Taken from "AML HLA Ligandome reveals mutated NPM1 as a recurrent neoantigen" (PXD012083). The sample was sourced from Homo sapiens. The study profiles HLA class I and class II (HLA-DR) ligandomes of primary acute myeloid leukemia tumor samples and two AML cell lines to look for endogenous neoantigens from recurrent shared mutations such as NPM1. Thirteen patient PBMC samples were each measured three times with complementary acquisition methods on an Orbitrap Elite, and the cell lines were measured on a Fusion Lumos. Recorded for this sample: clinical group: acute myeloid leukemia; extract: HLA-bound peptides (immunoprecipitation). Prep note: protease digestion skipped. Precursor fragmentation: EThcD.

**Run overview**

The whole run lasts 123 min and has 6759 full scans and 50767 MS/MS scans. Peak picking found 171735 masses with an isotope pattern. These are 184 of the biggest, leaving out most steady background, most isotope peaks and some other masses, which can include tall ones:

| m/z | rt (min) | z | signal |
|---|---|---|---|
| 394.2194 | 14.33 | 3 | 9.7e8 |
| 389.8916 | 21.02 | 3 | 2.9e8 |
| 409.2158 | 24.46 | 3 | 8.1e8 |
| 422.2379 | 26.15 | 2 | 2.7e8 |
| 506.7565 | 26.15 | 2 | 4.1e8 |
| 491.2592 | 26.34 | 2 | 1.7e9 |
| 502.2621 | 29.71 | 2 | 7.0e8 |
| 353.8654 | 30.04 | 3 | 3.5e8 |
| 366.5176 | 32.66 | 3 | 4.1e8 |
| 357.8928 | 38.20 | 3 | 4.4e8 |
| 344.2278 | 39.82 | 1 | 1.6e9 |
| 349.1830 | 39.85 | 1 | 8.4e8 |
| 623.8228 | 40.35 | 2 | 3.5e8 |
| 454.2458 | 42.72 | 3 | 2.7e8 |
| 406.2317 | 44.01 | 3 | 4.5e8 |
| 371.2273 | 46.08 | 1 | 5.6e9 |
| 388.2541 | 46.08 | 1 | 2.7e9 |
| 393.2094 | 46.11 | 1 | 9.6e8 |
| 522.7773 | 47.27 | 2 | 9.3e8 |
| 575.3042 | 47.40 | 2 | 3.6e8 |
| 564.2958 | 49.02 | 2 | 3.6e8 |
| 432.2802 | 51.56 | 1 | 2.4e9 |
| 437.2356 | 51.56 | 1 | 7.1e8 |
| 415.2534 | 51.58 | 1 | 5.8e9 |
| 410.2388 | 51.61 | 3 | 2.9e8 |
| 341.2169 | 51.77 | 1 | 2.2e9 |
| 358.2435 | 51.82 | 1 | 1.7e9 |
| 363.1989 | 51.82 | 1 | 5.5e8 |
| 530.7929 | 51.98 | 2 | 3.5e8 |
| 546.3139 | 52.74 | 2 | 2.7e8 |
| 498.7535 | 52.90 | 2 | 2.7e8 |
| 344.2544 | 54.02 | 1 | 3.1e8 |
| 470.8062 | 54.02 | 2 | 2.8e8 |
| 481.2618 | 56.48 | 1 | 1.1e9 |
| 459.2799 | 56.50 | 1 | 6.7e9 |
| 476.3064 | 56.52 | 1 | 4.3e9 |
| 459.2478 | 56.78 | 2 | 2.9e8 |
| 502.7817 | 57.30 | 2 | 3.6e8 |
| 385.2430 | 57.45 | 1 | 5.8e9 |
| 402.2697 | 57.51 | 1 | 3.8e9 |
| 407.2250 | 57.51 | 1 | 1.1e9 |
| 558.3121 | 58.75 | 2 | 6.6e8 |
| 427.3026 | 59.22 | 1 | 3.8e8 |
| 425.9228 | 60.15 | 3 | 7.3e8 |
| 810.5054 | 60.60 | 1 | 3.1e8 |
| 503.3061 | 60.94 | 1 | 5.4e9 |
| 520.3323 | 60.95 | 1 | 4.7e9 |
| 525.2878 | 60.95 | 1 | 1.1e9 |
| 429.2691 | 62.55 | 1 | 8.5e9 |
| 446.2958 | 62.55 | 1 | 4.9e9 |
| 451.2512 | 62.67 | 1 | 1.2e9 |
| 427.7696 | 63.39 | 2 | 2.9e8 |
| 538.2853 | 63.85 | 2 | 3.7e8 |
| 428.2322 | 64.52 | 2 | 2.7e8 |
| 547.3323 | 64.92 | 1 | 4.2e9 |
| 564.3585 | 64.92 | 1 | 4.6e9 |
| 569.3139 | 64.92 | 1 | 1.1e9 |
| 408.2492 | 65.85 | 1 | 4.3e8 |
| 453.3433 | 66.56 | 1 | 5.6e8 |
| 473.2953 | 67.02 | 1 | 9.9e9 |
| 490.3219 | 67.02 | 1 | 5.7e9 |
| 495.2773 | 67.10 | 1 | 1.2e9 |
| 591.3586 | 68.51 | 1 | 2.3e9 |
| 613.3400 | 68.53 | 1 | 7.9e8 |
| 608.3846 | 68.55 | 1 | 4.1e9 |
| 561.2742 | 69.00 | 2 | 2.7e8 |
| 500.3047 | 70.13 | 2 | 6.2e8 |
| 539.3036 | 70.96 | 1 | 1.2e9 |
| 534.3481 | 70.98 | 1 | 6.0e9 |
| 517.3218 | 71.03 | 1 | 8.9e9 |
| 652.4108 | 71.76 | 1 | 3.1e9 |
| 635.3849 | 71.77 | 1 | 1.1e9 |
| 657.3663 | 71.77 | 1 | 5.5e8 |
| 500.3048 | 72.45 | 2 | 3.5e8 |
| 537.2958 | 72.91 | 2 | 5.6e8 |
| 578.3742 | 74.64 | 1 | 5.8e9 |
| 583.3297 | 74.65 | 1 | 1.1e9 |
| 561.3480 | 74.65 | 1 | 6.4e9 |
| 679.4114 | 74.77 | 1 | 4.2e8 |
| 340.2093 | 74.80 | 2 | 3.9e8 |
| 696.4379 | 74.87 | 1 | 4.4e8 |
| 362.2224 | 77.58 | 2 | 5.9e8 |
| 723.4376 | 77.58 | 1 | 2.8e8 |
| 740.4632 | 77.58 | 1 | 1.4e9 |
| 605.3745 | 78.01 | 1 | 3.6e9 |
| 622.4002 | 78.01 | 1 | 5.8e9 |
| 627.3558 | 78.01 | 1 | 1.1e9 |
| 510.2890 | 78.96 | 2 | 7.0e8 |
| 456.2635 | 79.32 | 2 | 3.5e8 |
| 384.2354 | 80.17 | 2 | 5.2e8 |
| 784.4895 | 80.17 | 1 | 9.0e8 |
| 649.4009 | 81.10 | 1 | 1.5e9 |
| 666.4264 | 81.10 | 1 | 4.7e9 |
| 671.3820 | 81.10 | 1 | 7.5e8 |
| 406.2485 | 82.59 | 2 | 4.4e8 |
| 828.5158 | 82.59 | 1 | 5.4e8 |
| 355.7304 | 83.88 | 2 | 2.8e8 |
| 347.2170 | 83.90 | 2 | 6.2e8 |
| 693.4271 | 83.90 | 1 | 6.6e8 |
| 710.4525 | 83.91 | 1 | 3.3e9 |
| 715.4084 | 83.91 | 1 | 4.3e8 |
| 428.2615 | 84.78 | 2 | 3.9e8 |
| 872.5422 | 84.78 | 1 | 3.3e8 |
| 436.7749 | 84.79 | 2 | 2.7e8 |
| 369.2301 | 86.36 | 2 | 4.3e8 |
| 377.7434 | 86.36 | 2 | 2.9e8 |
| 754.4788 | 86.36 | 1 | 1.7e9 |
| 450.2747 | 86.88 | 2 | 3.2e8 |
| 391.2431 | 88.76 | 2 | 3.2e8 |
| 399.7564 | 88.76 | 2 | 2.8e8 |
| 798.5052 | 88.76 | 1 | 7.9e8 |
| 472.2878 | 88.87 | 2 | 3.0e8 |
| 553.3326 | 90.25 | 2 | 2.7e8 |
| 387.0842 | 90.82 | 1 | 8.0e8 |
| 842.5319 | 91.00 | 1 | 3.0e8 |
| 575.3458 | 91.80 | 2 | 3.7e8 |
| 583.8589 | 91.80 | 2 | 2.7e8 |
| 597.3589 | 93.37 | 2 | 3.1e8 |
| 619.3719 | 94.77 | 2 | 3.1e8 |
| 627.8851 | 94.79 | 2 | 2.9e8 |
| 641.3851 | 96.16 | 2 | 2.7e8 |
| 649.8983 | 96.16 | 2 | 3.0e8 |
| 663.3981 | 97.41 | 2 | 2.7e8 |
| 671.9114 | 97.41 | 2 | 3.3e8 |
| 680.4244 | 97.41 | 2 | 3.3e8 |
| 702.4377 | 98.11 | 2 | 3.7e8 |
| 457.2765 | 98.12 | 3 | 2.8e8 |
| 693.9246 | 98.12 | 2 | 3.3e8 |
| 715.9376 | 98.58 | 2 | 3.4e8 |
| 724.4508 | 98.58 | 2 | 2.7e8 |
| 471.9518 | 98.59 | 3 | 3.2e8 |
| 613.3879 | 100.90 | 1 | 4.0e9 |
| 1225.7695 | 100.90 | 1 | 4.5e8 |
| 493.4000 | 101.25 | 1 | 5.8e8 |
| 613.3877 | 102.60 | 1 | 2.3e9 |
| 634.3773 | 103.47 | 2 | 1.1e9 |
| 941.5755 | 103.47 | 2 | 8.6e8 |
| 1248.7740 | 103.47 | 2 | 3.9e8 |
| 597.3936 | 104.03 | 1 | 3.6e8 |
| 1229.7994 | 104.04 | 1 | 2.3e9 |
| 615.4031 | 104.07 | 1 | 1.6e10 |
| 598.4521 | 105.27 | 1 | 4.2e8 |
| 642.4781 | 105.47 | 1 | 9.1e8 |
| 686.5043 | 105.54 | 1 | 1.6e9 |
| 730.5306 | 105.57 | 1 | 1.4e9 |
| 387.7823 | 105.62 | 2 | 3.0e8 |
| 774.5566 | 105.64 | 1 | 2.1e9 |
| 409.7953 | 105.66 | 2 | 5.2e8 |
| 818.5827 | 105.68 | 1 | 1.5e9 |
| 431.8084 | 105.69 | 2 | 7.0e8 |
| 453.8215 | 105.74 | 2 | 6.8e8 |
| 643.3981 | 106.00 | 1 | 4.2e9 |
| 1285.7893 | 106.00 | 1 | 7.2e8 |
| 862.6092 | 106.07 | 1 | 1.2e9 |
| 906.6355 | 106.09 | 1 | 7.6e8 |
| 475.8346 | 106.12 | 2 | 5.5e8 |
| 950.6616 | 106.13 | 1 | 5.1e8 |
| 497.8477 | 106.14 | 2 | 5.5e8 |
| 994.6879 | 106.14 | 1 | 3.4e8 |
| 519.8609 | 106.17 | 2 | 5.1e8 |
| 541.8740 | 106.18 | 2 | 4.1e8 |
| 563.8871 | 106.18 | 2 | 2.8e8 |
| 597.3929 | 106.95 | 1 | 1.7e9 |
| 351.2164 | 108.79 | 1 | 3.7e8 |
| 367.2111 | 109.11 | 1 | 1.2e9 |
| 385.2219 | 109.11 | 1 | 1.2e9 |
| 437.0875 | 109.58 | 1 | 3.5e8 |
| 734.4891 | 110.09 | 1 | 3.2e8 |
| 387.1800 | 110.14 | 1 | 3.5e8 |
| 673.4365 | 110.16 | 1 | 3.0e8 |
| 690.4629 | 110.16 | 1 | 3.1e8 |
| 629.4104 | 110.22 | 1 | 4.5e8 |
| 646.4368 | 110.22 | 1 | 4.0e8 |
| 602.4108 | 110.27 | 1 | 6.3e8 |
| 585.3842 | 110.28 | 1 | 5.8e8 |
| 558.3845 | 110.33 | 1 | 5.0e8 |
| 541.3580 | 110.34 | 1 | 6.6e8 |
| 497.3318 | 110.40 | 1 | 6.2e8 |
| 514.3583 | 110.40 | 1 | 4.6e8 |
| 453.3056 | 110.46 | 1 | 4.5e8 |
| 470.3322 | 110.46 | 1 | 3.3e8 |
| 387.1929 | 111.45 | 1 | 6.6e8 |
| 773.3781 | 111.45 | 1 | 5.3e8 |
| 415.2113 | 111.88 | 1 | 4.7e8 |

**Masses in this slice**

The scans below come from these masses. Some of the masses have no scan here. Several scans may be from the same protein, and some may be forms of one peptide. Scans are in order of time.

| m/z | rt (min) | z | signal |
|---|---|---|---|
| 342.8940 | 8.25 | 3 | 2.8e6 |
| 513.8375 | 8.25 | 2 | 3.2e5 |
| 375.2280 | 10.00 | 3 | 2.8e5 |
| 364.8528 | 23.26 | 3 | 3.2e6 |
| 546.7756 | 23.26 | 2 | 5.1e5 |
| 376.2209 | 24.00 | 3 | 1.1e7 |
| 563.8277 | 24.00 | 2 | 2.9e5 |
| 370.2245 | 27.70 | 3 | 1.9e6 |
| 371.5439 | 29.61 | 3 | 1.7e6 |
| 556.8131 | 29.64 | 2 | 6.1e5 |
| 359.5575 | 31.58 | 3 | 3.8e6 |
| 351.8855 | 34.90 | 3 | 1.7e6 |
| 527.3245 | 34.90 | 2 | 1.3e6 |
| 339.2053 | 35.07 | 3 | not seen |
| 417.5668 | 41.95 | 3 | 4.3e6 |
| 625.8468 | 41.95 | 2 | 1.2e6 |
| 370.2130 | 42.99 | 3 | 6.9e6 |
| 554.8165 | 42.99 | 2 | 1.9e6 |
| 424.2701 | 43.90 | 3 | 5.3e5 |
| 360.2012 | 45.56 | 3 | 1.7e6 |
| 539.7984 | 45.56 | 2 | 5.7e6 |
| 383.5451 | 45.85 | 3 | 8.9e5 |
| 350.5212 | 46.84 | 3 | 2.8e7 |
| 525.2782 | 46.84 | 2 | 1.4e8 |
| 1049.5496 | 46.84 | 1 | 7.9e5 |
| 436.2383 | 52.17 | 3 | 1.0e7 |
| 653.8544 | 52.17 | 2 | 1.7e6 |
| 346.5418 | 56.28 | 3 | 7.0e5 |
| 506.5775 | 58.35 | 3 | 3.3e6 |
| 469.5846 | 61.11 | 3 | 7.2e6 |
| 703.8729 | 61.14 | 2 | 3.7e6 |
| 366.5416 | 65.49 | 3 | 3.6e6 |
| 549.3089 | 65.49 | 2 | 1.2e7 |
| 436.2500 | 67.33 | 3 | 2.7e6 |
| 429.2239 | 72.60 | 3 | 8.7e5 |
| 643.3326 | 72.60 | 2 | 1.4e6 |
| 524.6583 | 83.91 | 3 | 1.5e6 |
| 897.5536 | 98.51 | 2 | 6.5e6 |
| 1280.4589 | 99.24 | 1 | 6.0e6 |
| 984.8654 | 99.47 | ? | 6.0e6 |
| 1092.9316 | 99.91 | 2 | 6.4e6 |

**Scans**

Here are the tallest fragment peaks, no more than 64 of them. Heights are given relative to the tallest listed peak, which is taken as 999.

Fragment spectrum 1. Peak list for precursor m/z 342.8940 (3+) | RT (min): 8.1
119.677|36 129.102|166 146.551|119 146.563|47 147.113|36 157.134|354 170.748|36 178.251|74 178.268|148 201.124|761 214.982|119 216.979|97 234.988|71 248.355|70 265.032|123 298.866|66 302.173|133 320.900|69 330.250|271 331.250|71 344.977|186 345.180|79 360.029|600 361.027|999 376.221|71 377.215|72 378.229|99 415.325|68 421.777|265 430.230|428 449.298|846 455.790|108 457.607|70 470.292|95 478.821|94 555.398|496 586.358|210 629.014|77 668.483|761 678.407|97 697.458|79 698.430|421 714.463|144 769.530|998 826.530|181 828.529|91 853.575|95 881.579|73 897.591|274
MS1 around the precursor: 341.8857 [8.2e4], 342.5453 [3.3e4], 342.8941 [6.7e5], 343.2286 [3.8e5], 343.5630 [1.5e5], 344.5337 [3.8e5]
Proposed peptides:
1. AIKKPLTQK, 0.99
Source protein: SWI/SNF-related matrix-associated actin-dependent regulator of chromatin subfamily D member 2 (SMARCD2, Q92925)
Peaks accounted for: c7 769.530, c8++ 449.298, c6 668.483, c5 555.398, z6 698.430, a2 157.134, c8 897.591, c3 330.250, y7++ 421.777, y5 586.358, z7 826.530, y1-H2O 129.102, y3 376.221, y1 147.113

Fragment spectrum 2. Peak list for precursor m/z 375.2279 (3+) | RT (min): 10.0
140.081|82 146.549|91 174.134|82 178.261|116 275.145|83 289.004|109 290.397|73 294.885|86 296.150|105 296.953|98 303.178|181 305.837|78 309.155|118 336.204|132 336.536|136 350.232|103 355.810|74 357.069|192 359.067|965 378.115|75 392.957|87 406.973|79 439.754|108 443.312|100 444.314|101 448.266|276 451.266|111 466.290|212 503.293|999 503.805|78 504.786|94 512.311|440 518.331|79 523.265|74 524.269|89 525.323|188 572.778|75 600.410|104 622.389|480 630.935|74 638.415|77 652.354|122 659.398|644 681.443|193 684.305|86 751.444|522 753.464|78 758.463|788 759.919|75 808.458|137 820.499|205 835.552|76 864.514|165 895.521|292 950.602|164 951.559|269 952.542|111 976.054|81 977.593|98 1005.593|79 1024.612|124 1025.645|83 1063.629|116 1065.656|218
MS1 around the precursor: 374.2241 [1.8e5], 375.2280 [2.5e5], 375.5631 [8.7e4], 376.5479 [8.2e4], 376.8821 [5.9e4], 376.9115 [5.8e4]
Proposed peptides:
1. RSIERVHKV, 0.99
Source protein: Low-density lipoprotein receptor-related protein 5 (LRP5, O75197)
Peaks accounted for: c4 503.293, c6 758.463, c5 659.398, z6 751.444, z5 622.389, c8++ 512.311, c7 895.521, c7++ 448.266, z8 951.559, z4 466.290, z7 864.514, b7++ 439.754, c1 174.134, b8++ 503.805, y5 638.415

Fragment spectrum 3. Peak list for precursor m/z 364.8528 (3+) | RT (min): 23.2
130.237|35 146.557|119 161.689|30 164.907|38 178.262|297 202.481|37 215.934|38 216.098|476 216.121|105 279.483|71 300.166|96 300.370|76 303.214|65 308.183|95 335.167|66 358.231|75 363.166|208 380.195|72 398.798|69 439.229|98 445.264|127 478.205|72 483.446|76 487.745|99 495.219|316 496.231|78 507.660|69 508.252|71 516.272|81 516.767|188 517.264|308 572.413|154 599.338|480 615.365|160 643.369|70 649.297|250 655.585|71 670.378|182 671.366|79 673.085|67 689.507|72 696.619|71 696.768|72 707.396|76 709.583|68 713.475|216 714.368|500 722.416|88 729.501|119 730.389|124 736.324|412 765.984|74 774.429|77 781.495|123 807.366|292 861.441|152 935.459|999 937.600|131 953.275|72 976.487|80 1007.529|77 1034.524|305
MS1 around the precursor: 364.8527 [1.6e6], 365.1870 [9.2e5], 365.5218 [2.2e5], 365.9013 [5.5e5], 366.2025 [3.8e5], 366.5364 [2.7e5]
Proposed peptides:
1. TNFDGPSAKR, 0.99
Source protein: EKC/KEOPS complex subunit GON7 (GON7, Q9BXV9)
Peaks accounted for: c9 935.459, z7 714.368, z6 599.338, b2 216.098, c7 736.324, c4 495.219, c8 807.366, c6 649.297, b3 363.166, y6 615.365, z8 861.441, z4 445.264, y7 730.389, y9-NH3++ 487.745, y8++ 439.229, y6++ 308.183, z9+H 976.487, z3 358.231, c3 380.195, a3 335.167, y2 303.214

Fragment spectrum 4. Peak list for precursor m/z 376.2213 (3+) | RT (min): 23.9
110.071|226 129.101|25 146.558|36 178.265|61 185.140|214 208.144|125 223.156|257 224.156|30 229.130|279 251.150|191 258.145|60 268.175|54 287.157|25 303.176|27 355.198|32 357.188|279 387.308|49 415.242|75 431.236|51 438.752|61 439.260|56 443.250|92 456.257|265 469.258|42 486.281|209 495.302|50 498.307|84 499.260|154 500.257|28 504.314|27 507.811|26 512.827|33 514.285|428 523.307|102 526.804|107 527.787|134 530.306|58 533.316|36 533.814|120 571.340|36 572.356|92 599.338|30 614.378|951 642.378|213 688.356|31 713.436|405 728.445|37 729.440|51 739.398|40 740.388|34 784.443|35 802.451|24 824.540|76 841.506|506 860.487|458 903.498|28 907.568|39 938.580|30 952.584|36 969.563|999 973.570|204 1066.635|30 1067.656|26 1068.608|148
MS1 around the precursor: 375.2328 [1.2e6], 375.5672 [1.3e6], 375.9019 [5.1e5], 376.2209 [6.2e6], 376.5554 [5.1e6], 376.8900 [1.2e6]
Proposed peptides:
1. HIFAKVQQR, 0.99
Source protein: SWI/SNF-related matrix-associated actin-dependent regulator of chromatin subfamily D member 2 (SMARCD2, Q92925)
Peaks accounted for: c8 969.563, c5 614.378, c7 841.506, z7 860.487, z4 514.285, c6 713.436, a2 223.156, Imm-H 110.071, z5 642.378, c4 486.281, z8 973.570, b2 251.150, c3 415.242, y7++ 438.752, y4 530.306, c2 268.175, y3 431.236, y6 729.440, y8++ 495.302, b4 469.258, y2 303.176, z2 287.157

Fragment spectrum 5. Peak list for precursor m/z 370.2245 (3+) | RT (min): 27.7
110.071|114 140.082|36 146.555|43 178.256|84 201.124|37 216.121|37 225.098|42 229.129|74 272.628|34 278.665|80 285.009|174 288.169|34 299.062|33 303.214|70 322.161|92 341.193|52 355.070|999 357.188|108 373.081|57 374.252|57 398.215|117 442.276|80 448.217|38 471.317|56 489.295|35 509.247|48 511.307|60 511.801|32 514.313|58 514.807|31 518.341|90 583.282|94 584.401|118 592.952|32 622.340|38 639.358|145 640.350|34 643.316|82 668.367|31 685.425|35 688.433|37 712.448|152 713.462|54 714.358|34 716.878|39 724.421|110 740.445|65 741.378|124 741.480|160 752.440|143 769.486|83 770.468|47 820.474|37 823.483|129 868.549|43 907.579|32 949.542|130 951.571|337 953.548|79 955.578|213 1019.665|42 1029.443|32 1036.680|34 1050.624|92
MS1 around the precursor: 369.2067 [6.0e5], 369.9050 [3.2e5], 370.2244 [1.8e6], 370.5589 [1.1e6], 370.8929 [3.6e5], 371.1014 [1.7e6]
Proposed peptides:
1. HSVGQIIAKR, 0.99
Source protein: Maestro heat-like repeat-containing protein family member 1 (MROH1, Q8NDA8)
Peaks accounted for: c9 951.571, z9 955.578, c6 639.358, c7 752.440, c8 823.483, z5 584.401, c4 398.215, Imm-H 110.071, z7 769.486, y2 303.214, y3 374.252, z4 471.317, z6+H 713.462, c3 341.193, b5 509.247, z8 868.549, b2 225.098

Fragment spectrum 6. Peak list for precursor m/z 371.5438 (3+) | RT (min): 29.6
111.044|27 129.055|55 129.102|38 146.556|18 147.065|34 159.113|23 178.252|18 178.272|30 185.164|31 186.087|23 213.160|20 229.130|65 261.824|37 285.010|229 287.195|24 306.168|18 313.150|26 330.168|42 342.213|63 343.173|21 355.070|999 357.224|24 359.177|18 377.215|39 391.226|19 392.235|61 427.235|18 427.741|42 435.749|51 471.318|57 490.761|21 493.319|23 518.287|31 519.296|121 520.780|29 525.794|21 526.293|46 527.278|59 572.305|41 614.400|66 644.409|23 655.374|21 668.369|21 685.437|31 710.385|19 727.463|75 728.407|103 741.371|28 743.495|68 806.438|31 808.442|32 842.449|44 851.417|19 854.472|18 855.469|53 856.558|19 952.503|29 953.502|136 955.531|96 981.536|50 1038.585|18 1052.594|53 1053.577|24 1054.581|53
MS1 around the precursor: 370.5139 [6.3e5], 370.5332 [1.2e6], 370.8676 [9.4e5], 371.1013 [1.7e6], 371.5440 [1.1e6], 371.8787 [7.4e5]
Proposed peptides:
1. ELSPQRNLR, 0.90
Source protein: E3 ubiquitin-protein ligase TRIM11 (TRIM11, Q96F44)
Peaks accounted for: c6 728.407, c8 955.531, y6++ 392.235, y7++ 435.749, c7 842.449, z7++ 427.741, b3 330.168, c5 572.305, y6+++ 261.824, z7 854.472, y7-NH3++ 427.235

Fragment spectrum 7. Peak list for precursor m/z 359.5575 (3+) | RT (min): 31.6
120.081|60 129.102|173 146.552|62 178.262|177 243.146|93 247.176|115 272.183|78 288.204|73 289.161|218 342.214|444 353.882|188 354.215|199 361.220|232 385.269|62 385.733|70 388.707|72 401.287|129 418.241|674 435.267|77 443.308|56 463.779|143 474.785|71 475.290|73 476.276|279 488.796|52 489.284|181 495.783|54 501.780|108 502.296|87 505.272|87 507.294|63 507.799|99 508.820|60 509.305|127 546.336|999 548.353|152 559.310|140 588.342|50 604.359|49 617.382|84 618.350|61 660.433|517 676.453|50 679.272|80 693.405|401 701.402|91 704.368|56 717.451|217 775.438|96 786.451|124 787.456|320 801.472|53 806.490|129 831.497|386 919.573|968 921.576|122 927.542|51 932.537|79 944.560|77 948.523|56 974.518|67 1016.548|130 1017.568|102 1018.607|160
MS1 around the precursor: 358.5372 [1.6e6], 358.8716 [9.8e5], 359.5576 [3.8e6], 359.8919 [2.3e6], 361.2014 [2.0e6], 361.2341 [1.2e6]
Proposed peptides:
1. KTNGKFLIR, 0.99
Source protein: Tyrosine-protein kinase SYK (SYK, P43405)
Peaks accounted for: c5 546.336, c8 919.573, c4 418.241, z5 660.433, c6 693.405, z7 831.497, c3 361.220, z6 717.451, parent-NH3+++ iso1 354.215, parent-NH3+++ 353.882, y4 548.353, y3 401.287, c7 806.490, c2 247.176, z8 932.537, z2 272.183, y8++ iso1 475.290, y2 288.204, y8++ 474.785, z3 385.269, Imm-F 120.081, y5 676.453

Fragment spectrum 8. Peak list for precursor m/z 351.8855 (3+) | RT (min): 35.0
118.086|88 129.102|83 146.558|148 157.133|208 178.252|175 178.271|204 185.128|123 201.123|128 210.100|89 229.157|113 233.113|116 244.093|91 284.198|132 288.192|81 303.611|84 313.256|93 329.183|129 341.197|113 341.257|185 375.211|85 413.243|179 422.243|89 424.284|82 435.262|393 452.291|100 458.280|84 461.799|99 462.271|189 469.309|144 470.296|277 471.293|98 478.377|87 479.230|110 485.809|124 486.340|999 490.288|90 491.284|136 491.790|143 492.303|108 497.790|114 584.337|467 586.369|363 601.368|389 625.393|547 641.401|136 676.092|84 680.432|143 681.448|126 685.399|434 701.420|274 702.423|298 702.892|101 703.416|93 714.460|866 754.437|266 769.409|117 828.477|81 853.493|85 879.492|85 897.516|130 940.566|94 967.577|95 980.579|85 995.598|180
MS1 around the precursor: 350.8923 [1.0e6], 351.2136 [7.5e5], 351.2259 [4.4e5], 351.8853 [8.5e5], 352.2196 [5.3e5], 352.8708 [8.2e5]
Proposed peptides:
1. ALVERKQPL, 0.99
Source protein: COP9 signalosome complex subunit 3 (COPS3, Q9UNS2)
Peaks accounted for: c6 714.460, z5 625.393, y7++ 435.262, c5 586.369, c8++ 470.296, z6 754.437, a2 157.133, b4 413.243, y5 641.401, b3 284.198, b2 185.128, y2 229.157, z3 341.197, z7 853.493

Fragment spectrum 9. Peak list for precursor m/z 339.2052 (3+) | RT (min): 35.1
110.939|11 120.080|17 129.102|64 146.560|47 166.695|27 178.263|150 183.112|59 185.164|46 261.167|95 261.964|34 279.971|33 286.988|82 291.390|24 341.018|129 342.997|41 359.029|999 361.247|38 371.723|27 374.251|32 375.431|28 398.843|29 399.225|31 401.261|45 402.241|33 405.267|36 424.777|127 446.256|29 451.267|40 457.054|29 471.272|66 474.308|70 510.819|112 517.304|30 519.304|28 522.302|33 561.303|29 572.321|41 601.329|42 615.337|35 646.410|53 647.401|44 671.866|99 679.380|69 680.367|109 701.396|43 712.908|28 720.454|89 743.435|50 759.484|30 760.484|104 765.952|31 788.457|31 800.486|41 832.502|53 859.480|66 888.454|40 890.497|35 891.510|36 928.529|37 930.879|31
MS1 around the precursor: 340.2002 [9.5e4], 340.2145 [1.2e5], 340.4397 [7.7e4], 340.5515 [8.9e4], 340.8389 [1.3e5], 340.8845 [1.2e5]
Proposed peptides: none found

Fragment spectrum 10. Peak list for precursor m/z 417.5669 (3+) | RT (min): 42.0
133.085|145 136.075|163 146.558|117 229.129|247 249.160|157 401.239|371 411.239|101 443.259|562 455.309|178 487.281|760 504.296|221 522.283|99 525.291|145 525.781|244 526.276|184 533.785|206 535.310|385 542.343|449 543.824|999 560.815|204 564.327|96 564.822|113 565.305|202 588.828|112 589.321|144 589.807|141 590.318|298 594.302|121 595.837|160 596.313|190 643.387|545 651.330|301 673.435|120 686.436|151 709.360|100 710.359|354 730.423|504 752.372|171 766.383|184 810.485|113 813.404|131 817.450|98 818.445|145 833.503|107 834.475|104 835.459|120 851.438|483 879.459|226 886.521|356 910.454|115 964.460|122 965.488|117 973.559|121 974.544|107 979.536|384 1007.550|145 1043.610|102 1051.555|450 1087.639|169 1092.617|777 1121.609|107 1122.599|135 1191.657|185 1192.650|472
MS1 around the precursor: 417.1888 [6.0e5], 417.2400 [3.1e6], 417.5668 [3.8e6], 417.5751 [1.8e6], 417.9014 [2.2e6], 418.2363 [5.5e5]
Proposed peptides:
1. ALRPSTSRSLY, 0.99
Source protein: Vimentin (VIM, P08670)
Peaks accounted for: c10++ 543.824, c9++ 487.281, c6 643.387, c7 730.423, z9+H 1051.555, c5 542.343, b10++ 535.310, c8 886.521, z6 710.359, y10++ 590.318, z9++ 525.781, y9++ 533.785, c4 455.309, Imm-Y 136.075, y7 813.404, c9 973.559, y8 910.454, y6-NH3 709.360, z4 522.283

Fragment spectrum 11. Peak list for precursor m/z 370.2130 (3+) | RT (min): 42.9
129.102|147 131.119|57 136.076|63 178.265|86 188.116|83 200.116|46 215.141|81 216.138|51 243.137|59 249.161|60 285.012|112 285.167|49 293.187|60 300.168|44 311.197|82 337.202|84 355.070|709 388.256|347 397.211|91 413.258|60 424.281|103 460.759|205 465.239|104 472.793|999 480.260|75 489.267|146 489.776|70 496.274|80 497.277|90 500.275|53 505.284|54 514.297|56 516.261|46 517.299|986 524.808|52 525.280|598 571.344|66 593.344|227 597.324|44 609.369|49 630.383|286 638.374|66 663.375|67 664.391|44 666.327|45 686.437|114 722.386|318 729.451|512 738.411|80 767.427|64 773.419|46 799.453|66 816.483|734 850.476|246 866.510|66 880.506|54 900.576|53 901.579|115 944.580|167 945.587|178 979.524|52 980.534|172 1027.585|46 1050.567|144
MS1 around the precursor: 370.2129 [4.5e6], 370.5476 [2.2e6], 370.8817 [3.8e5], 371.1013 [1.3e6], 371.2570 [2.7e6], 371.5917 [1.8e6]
Proposed peptides:
1. LEKELVSKY, 0.99
Source protein: Nucleoporin NUP188 (NUP188, Q5SRE5)
Peaks accounted for: c8++ 472.793, c4 517.299, c7 816.483, c6 729.451, c3 388.256, z6 722.386, c5 630.383, z7 850.476, z5 593.344, c8 iso1 945.587, z8+H 980.534, c8 944.580, y8-H2O++ 489.267, y3 397.211, a2 215.141, y4 496.274, y6 738.411, z4 480.260, y7 866.510, b7 799.453, Imm-Y 136.076, b2 243.137, c1 131.119, b4 500.275, z8 979.524, y5 609.369

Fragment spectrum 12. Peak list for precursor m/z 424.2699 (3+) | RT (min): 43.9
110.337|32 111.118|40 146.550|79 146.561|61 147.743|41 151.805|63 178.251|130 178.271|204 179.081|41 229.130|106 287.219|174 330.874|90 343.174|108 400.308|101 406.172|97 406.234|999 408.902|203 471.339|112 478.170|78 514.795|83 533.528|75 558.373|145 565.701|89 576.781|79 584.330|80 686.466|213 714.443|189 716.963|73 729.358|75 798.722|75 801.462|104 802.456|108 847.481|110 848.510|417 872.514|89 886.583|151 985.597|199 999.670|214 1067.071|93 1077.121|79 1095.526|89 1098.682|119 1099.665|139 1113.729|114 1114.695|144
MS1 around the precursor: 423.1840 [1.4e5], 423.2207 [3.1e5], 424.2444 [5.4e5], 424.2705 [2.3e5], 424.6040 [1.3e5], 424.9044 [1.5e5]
Proposed peptides:
1. RLLASKSLLNR, 0.99
Source protein: Translocon-associated protein subunit beta (SSR2, P43308)
Peaks accounted for: c9 999.670, c6 686.466, z9 985.597, z6 714.443, c2 287.219, c8 886.583, c5 558.373, y10 1114.695, z10 1098.682, c10 1113.729, c4 471.339, z7 801.462, c3 400.308, z8 872.514

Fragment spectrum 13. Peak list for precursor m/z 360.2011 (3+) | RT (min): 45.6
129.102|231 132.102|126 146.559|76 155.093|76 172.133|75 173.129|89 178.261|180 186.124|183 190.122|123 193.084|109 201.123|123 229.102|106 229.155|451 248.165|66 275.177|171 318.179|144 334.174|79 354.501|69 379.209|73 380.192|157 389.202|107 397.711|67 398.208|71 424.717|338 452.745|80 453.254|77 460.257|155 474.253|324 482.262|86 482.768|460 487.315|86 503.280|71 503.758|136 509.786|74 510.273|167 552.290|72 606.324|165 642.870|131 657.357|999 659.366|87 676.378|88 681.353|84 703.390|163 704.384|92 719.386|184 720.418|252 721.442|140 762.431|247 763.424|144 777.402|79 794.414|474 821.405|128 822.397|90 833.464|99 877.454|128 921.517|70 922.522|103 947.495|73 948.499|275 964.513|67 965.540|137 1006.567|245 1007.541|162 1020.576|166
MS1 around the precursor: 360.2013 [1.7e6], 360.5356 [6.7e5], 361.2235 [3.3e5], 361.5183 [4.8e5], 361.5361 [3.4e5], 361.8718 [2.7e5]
Proposed peptides:
1. GKDLPEHAVL, 0.99
Source protein: Heterogeneous nuclear ribonucleoprotein U (HNRNPU, Q00839)
Peaks accounted for: c6 657.357, c7 794.414, c9++ 482.768, b8++ 424.717, b9++ 474.253, z7 762.431, b2 186.124, b7-H2O++ 380.192, c3 318.179, z8 877.454, y1 132.102, b7++ 389.202, b7 777.402, b9 947.495, z5 552.290, z9++ 503.280, c7++ 397.711, c9 964.513

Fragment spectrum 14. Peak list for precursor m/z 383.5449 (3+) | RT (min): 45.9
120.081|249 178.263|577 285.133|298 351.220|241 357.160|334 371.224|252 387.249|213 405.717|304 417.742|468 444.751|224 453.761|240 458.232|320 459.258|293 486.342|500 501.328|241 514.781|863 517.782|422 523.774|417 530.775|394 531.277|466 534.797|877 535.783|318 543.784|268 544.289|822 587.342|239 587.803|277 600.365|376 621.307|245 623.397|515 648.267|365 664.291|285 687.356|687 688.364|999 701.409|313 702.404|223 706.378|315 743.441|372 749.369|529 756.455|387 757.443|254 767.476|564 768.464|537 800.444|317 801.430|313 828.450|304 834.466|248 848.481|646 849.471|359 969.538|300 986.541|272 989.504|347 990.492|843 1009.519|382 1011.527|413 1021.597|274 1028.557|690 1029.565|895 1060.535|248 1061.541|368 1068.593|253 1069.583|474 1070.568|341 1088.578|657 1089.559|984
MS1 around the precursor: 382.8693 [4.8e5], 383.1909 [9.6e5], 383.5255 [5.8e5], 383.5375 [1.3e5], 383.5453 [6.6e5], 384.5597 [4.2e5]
Proposed peptides:
1. FHFTRKAEL, 0.90
Source protein: Maestro heat-like repeat-containing protein family member 1 (MROH1, Q8NDA8)
Peaks accounted for: z7 848.481, c6++ 417.742, c8++ 517.782, z5 600.365, c5 706.378, z6 701.409, b2 285.133, z8+H 986.541, Imm-F 120.081, c6 834.466, b7++ 444.751

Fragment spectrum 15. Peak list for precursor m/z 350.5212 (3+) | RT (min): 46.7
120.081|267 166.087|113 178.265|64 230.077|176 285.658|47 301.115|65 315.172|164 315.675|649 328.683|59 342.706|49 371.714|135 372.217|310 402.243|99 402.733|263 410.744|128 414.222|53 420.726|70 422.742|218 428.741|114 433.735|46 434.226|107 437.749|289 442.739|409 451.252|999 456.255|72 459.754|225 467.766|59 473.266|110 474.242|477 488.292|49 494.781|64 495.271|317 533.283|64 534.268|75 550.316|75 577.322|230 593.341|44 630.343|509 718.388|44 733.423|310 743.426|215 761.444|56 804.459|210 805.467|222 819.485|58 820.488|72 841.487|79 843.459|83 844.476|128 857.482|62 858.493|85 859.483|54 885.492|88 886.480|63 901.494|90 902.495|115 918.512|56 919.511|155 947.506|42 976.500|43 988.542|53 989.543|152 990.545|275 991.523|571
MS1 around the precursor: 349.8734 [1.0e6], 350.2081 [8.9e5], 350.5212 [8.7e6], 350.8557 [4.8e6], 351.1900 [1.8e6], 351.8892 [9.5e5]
Proposed peptides:
1. DNARRLTGF, 0.99
Source protein: Glutamine synthetase (GLUL, P15104)
Peaks accounted for: c8++ 451.252, c5++ 315.675, c5 630.343, c4 474.242, b8++ 442.739, z6 733.423, c6++ 372.217, Imm-F 120.081, z7++ 402.733, z5 577.322, z8++ 459.754, z7+H 805.467, c7++ 422.742, c6 743.426, z7 804.459, b2 230.077, z8+H 919.511, y7++ 410.744, c7 844.476, y1 166.087, b8-NH3++ 434.226, c8 901.494, b3 301.115, y8++ 467.766, z8 918.512, b8-H2O++ 433.735, y5 593.341

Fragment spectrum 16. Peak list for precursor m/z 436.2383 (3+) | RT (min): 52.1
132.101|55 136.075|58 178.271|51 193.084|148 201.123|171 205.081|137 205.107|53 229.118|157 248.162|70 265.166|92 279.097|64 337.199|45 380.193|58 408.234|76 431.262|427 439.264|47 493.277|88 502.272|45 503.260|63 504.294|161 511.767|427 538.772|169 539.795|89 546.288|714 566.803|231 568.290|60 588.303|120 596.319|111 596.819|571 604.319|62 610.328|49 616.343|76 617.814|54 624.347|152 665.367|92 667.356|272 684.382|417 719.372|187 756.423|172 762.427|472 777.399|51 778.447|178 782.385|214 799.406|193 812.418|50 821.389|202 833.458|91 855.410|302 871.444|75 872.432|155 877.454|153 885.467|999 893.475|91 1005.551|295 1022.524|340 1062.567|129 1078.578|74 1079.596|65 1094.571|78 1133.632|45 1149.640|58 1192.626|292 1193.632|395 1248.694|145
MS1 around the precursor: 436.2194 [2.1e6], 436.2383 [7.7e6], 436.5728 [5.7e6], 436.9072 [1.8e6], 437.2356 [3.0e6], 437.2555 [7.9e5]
Relative to scan 13, this peptide measures about 228.11 Da heavier. Shared peaks include scan 13's y1, z7 and z8. Moved by the same mass, divided by the ion's charge: that scan's b7++ to 503.260 (b9++ here), b8++ to 538.772 (b10++ here), b9++ to 588.303 (b11++ here), c3 to 546.288 (c5 here), c6 to 885.467 (c8 here).
Proposed peptides:
1. VEGKDLPEHAVL, 0.99
Source protein: Heterogeneous nuclear ribonucleoprotein U (HNRNPU, Q00839)
Peaks accounted for: c8 885.467, c5 546.288, c11++ 596.819, z7 762.427, c4 431.262, c9++ 511.767, c11 iso1 1193.632, c9 1022.524, z9 1005.551, c11 1192.626, y7 778.447, c7 756.423, a2 201.123, b10++ 538.772, b2 229.118, z8 877.454, z10 1062.567, b11++ 588.303, z11++ 596.319, y6 665.367, y8 893.475, y10++ 539.795, y10 1078.578, b9++ 503.260, y11++ 604.319, y1 132.101, y4 439.264

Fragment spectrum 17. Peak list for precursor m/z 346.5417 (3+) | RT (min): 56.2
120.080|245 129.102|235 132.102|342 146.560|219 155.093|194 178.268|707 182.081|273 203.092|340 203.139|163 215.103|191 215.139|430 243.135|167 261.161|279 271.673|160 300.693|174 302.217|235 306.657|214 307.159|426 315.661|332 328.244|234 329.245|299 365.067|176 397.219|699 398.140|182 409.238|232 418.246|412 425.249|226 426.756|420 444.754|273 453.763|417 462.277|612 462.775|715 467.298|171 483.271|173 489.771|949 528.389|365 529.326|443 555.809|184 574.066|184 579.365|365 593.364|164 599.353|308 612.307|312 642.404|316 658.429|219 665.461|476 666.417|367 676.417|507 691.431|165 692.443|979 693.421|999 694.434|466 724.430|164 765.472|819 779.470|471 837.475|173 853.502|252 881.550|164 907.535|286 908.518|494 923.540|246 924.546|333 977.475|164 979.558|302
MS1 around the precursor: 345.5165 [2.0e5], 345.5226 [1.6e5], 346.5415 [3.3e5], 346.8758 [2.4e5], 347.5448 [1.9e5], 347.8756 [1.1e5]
Proposed peptides:
1. LEHLRVSAL, 0.99
Source protein: Maestro heat-like repeat-containing protein family member 1 (MROH1, Q8NDA8)
Peaks accounted for: c6 765.472, y8++ 462.775, c3 397.219, c8++ 462.277, z8 908.518, z7 779.470, z5 529.326, a2 215.139, c7++ 426.756, b8++ 453.763, b7++ 418.246, c5 666.417, y1 132.102, z6 642.404, b8-H2O++ 444.754, c8 923.540, b7-H2O++ 409.238, y6 658.429, b2 243.135, y2 203.139

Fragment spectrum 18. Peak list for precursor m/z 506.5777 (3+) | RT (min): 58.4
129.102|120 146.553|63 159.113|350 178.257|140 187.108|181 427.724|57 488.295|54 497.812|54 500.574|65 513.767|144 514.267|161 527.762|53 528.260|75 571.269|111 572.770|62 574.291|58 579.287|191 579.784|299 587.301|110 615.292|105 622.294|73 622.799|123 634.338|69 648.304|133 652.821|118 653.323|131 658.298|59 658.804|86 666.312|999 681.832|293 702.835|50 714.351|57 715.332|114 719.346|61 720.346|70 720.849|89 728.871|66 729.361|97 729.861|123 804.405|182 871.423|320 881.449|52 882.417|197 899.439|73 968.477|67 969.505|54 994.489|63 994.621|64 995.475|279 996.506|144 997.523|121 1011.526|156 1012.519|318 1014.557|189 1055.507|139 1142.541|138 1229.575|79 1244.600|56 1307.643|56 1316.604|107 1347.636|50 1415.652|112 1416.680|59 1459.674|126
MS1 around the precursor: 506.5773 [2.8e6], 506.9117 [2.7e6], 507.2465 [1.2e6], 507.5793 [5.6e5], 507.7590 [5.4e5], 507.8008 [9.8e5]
Proposed peptides:
1. SVSSSSYRRMFGGP, 0.99
Source protein: Vimentin (VIM, P08670)
Peaks accounted for: y12++ 666.312, a2 159.113, c8 871.423, c10++ 579.784, c12++ 681.832, y10++ 579.287, z7 804.405, b2 187.108, c9++ 514.267, z9+H 1055.507, z10+H 1142.541, z6 648.304, c11++ 653.323, y11++ 622.799, c7 715.332, b10++ 571.269, z12+H 1316.604, z12++ iso1 658.804, z11+H 1229.575, z8+H 968.477, parent-H2O+++ 500.574, z12++ 658.298, y11 1244.600, z9++ 527.762

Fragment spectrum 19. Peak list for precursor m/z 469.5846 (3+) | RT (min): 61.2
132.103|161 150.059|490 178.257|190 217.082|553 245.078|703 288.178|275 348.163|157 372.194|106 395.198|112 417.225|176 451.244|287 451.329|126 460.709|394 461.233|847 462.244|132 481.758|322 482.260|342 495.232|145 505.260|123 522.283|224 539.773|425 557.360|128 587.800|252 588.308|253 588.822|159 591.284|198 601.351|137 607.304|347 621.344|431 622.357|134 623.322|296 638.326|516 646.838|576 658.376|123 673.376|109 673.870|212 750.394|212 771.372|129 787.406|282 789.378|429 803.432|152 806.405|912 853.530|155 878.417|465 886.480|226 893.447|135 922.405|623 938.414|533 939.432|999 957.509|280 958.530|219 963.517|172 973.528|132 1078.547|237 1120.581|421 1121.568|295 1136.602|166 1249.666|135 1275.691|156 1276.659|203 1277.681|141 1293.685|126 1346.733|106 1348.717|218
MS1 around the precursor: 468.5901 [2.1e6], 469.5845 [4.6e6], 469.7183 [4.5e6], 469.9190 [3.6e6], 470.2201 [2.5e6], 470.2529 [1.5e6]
Proposed peptides:
1. NRYAVEGRDLTL, 0.99
Source protein: Translocon-associated protein subunit beta (SSR2, P43308)
Peaks accounted for: c7-H 806.405, c11++ 646.838, b11++ 638.326, c5 621.344, c9++ 539.773, z10 1120.581, c8++ 482.260, c3 451.244, z7 787.406, z9 957.509, c2 288.178, b10++ 587.800, c9 1078.547, z8 886.480, c4 522.283, z9+H 958.530, c6 750.394, z11 1276.659, c8 963.517, y10 1136.602, y1 132.103, y11-NH3 1275.691, y7 803.432, z5 601.351, y9 973.528, z6 658.376, b4 505.260
Likely co-fragmented peptide: DEAKFPTM, charge 2, m/z 469.72; its peaks: y1 150.059, b2 245.078, y3 348.163, y4 495.232, b5 591.284, y5 623.322, b7 789.378

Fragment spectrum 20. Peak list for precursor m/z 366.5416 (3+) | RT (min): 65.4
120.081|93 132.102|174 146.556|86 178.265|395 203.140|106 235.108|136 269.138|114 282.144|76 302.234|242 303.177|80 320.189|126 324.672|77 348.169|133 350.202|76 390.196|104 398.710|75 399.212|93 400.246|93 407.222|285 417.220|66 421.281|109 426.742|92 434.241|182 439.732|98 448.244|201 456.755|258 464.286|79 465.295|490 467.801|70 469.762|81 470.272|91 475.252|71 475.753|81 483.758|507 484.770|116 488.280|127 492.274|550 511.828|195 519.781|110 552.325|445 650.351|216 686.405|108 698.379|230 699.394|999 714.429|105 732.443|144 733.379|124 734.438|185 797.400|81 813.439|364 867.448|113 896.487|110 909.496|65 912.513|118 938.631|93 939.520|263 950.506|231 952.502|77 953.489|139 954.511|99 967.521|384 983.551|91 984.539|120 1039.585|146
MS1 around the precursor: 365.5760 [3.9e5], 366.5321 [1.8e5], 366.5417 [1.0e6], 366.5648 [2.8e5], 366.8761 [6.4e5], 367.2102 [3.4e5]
Proposed peptides:
1. KRYSFNVAL, 0.99
Source protein: Ubiquitin carboxyl-terminal hydrolase 37 (USP37, Q86T82)
Peaks accounted for: c5 699.394, c8++ 492.274, b8++ 483.758, c3 465.295, c4 552.325, c6 813.439, c6++ 407.222, c7++ 456.755, c2 302.234, y6 650.351, b7++ 448.244, y1 132.102, z8 953.489, int(SF) 235.108, c7 912.513, y2 203.140, b6-NH3++ 390.196, z8+H 954.511, b7-NH3++ 439.732, Imm-F 120.081, c8 983.551, z7 797.400, b8-NH3++ iso1 475.753, c3-H 464.286, y8-NH3 952.502, c5++ 350.202, b6++ 398.710, b8-NH3++ 475.252

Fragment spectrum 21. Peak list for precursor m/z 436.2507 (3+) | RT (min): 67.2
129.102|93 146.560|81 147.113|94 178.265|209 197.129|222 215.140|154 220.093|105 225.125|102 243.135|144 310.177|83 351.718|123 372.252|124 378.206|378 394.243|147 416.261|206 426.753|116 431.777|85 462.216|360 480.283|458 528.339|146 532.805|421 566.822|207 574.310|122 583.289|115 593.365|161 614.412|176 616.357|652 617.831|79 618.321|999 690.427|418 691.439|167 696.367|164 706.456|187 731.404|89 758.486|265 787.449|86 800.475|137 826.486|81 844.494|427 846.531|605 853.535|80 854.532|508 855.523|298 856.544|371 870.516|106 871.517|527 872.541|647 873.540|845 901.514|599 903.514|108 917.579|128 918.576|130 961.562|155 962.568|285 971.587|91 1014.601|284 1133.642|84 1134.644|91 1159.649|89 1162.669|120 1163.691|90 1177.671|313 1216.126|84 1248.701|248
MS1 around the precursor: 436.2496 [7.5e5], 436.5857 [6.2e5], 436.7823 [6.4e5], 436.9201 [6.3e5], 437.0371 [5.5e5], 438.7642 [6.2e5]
Proposed peptides:
1. EISDRLIGIYK, 0.99
Source protein: Structural maintenance of chromosomes protein 4 (SMC4, Q9NTJ3)
Peaks accounted for: c5 618.321, z7 846.531, c8 901.514, y4 480.283, c7 844.494, y9++ 532.805, z6 690.427, c4 462.216, y10 1177.671, z8+H 962.568, c9 1014.601, y6 706.456, z6+H 691.439, b6-H2O 696.367, y5 593.365, z8 961.562, a2 215.140, b2 243.135, b5-H2O 583.289, b2-H2O 225.125, y1 147.113, y1-H2O 129.102, c6 731.404, y7++ 431.777, y2 310.177

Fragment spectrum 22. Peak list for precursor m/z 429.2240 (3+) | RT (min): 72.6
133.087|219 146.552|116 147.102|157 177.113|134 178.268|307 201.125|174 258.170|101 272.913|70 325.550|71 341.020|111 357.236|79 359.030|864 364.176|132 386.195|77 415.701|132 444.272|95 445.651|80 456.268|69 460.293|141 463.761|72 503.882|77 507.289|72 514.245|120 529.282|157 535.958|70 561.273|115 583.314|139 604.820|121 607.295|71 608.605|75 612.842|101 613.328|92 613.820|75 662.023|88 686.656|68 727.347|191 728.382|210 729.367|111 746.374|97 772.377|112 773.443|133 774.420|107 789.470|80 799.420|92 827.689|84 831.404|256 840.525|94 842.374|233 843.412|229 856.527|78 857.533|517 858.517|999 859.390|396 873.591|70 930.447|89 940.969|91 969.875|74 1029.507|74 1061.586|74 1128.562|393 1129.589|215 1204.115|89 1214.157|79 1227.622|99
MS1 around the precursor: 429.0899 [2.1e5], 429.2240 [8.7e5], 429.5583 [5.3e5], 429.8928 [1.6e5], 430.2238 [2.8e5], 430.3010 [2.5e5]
Proposed peptides:
1. DIMHLTDSVVR, 0.99
Source protein: Nucleoporin NUP188 (NUP188, Q5SRE5)
Peaks accounted for: c7 843.412, c6 728.382, a2 201.125, y9++ 529.282, y4 460.293, z7 773.443, c4 514.245, z2 258.170, z4 444.272, c8 930.447, z3 357.236, c9 1029.507, y8++ 463.761

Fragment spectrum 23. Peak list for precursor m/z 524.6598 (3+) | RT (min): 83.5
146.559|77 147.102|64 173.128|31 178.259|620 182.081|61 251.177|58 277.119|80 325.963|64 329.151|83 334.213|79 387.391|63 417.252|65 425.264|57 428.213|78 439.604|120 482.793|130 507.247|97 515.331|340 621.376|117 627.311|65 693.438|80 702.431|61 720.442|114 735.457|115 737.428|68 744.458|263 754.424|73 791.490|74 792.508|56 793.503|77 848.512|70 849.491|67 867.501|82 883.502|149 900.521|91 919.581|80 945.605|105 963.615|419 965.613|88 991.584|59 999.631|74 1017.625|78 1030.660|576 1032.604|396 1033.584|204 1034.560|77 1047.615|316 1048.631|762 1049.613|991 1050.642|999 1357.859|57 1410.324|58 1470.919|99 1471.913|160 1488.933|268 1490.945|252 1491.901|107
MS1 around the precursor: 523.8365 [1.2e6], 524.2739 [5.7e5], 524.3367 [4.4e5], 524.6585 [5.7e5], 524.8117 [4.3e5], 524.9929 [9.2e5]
Proposed peptides: unassigned

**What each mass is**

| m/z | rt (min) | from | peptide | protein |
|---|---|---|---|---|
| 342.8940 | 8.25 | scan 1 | AIKKPLTQK | SMARCD2 |
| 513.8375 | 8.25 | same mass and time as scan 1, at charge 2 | AIKKPLTQK | SMARCD2 |
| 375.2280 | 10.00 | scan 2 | RSIERVHKV | LRP5 |
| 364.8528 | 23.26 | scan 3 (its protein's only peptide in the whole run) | TNFDGPSAKR | GON7 (rests on one peptide) |
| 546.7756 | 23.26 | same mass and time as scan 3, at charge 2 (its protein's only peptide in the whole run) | TNFDGPSAKR | GON7 (rests on one peptide) |
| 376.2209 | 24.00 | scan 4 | HIFAKVQQR | SMARCD2 |
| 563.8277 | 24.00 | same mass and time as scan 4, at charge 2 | HIFAKVQQR | SMARCD2 |
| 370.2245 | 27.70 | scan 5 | HSVGQIIAKR | MROH1 |
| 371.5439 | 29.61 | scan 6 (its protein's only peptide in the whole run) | ELSPQRNLR | TRIM11 (rests on one peptide) |
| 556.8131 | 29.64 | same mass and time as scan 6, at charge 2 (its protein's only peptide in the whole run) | ELSPQRNLR | TRIM11 (rests on one peptide) |
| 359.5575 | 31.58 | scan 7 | KTNGKFLIR | SYK |
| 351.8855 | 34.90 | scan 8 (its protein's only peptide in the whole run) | ALVERKQPL | COPS3 (rests on one peptide) |
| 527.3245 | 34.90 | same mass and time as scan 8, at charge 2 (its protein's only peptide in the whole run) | ALVERKQPL | COPS3 (rests on one peptide) |
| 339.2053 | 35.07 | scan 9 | no label | - |
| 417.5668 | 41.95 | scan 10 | ALRPSTSRSLY | VIM |
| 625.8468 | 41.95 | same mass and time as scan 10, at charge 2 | ALRPSTSRSLY | VIM |
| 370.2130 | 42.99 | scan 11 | LEKELVSKY | NUP188 |
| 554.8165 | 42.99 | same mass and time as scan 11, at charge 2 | LEKELVSKY | NUP188 |
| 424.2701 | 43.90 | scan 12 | RLLASKSLLNR | SSR2 |
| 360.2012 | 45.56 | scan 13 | GKDLPEHAVL | HNRNPU |
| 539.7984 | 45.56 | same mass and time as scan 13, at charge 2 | GKDLPEHAVL | HNRNPU |
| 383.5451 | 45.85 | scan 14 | FHFTRKAEL | MROH1 |
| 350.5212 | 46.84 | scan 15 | DNARRLTGF | GLUL |
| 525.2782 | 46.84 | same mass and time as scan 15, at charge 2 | DNARRLTGF | GLUL |
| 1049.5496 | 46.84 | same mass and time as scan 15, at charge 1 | DNARRLTGF | GLUL |
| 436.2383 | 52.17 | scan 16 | VEGKDLPEHAVL | HNRNPU |
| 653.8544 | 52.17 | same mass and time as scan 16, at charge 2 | VEGKDLPEHAVL | HNRNPU |
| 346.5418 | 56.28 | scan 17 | LEHLRVSAL | MROH1 |
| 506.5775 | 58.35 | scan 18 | SVSSSSYRRMFGGP | VIM |
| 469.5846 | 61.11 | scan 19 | NRYAVEGRDLTL | SSR2 |
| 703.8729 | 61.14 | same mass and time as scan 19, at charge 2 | NRYAVEGRDLTL | SSR2 |
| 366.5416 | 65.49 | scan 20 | KRYSFNVAL | USP37 |
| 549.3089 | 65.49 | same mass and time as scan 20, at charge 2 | KRYSFNVAL | USP37 |
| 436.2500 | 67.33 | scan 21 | EISDRLIGIYK | SMC4 |
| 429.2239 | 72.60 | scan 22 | DIMHLTDSVVR | NUP188 |
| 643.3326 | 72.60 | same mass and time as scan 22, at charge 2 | DIMHLTDSVVR | NUP188 |
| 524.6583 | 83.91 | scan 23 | no label | - |
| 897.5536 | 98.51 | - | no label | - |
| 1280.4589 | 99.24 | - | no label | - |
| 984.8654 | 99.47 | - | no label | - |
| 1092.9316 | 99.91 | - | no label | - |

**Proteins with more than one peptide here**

- Scans 1 and 4: 2 peptides of SWI/SNF-related matrix-associated actin-dependent regulator of chromatin subfamily D member 2 (SMARCD2, Q92925). These scans cover residues 183-191 and 510-518 of its 531 residues.
- Scans 5, 14 and 17: 3 peptides of Maestro heat-like repeat-containing protein family member 1 (MROH1, Q8NDA8). These scans cover residues 812-820, 951-959 and 1036-1045 of its 1641 residues.
- Scans 10 and 18: 2 peptides of Vimentin (VIM, P08670). These scans cover residues 5-18 and 43-53 of its 466 residues.
- Scans 11 and 22: 2 peptides of Nucleoporin NUP188 (NUP188, Q5SRE5). These scans cover residues 165-173 and 1119-1129 of its 1749 residues.
- Scans 12 and 19: 2 peptides of Translocon-associated protein subunit beta (SSR2, P43308). These scans cover residues 22-42 of its 183 residues.
- Scans 13 and 16: 2 peptides of Heterogeneous nuclear ribonucleoprotein U (HNRNPU, Q00839). These scans cover residues 623-634 of its 825 residues.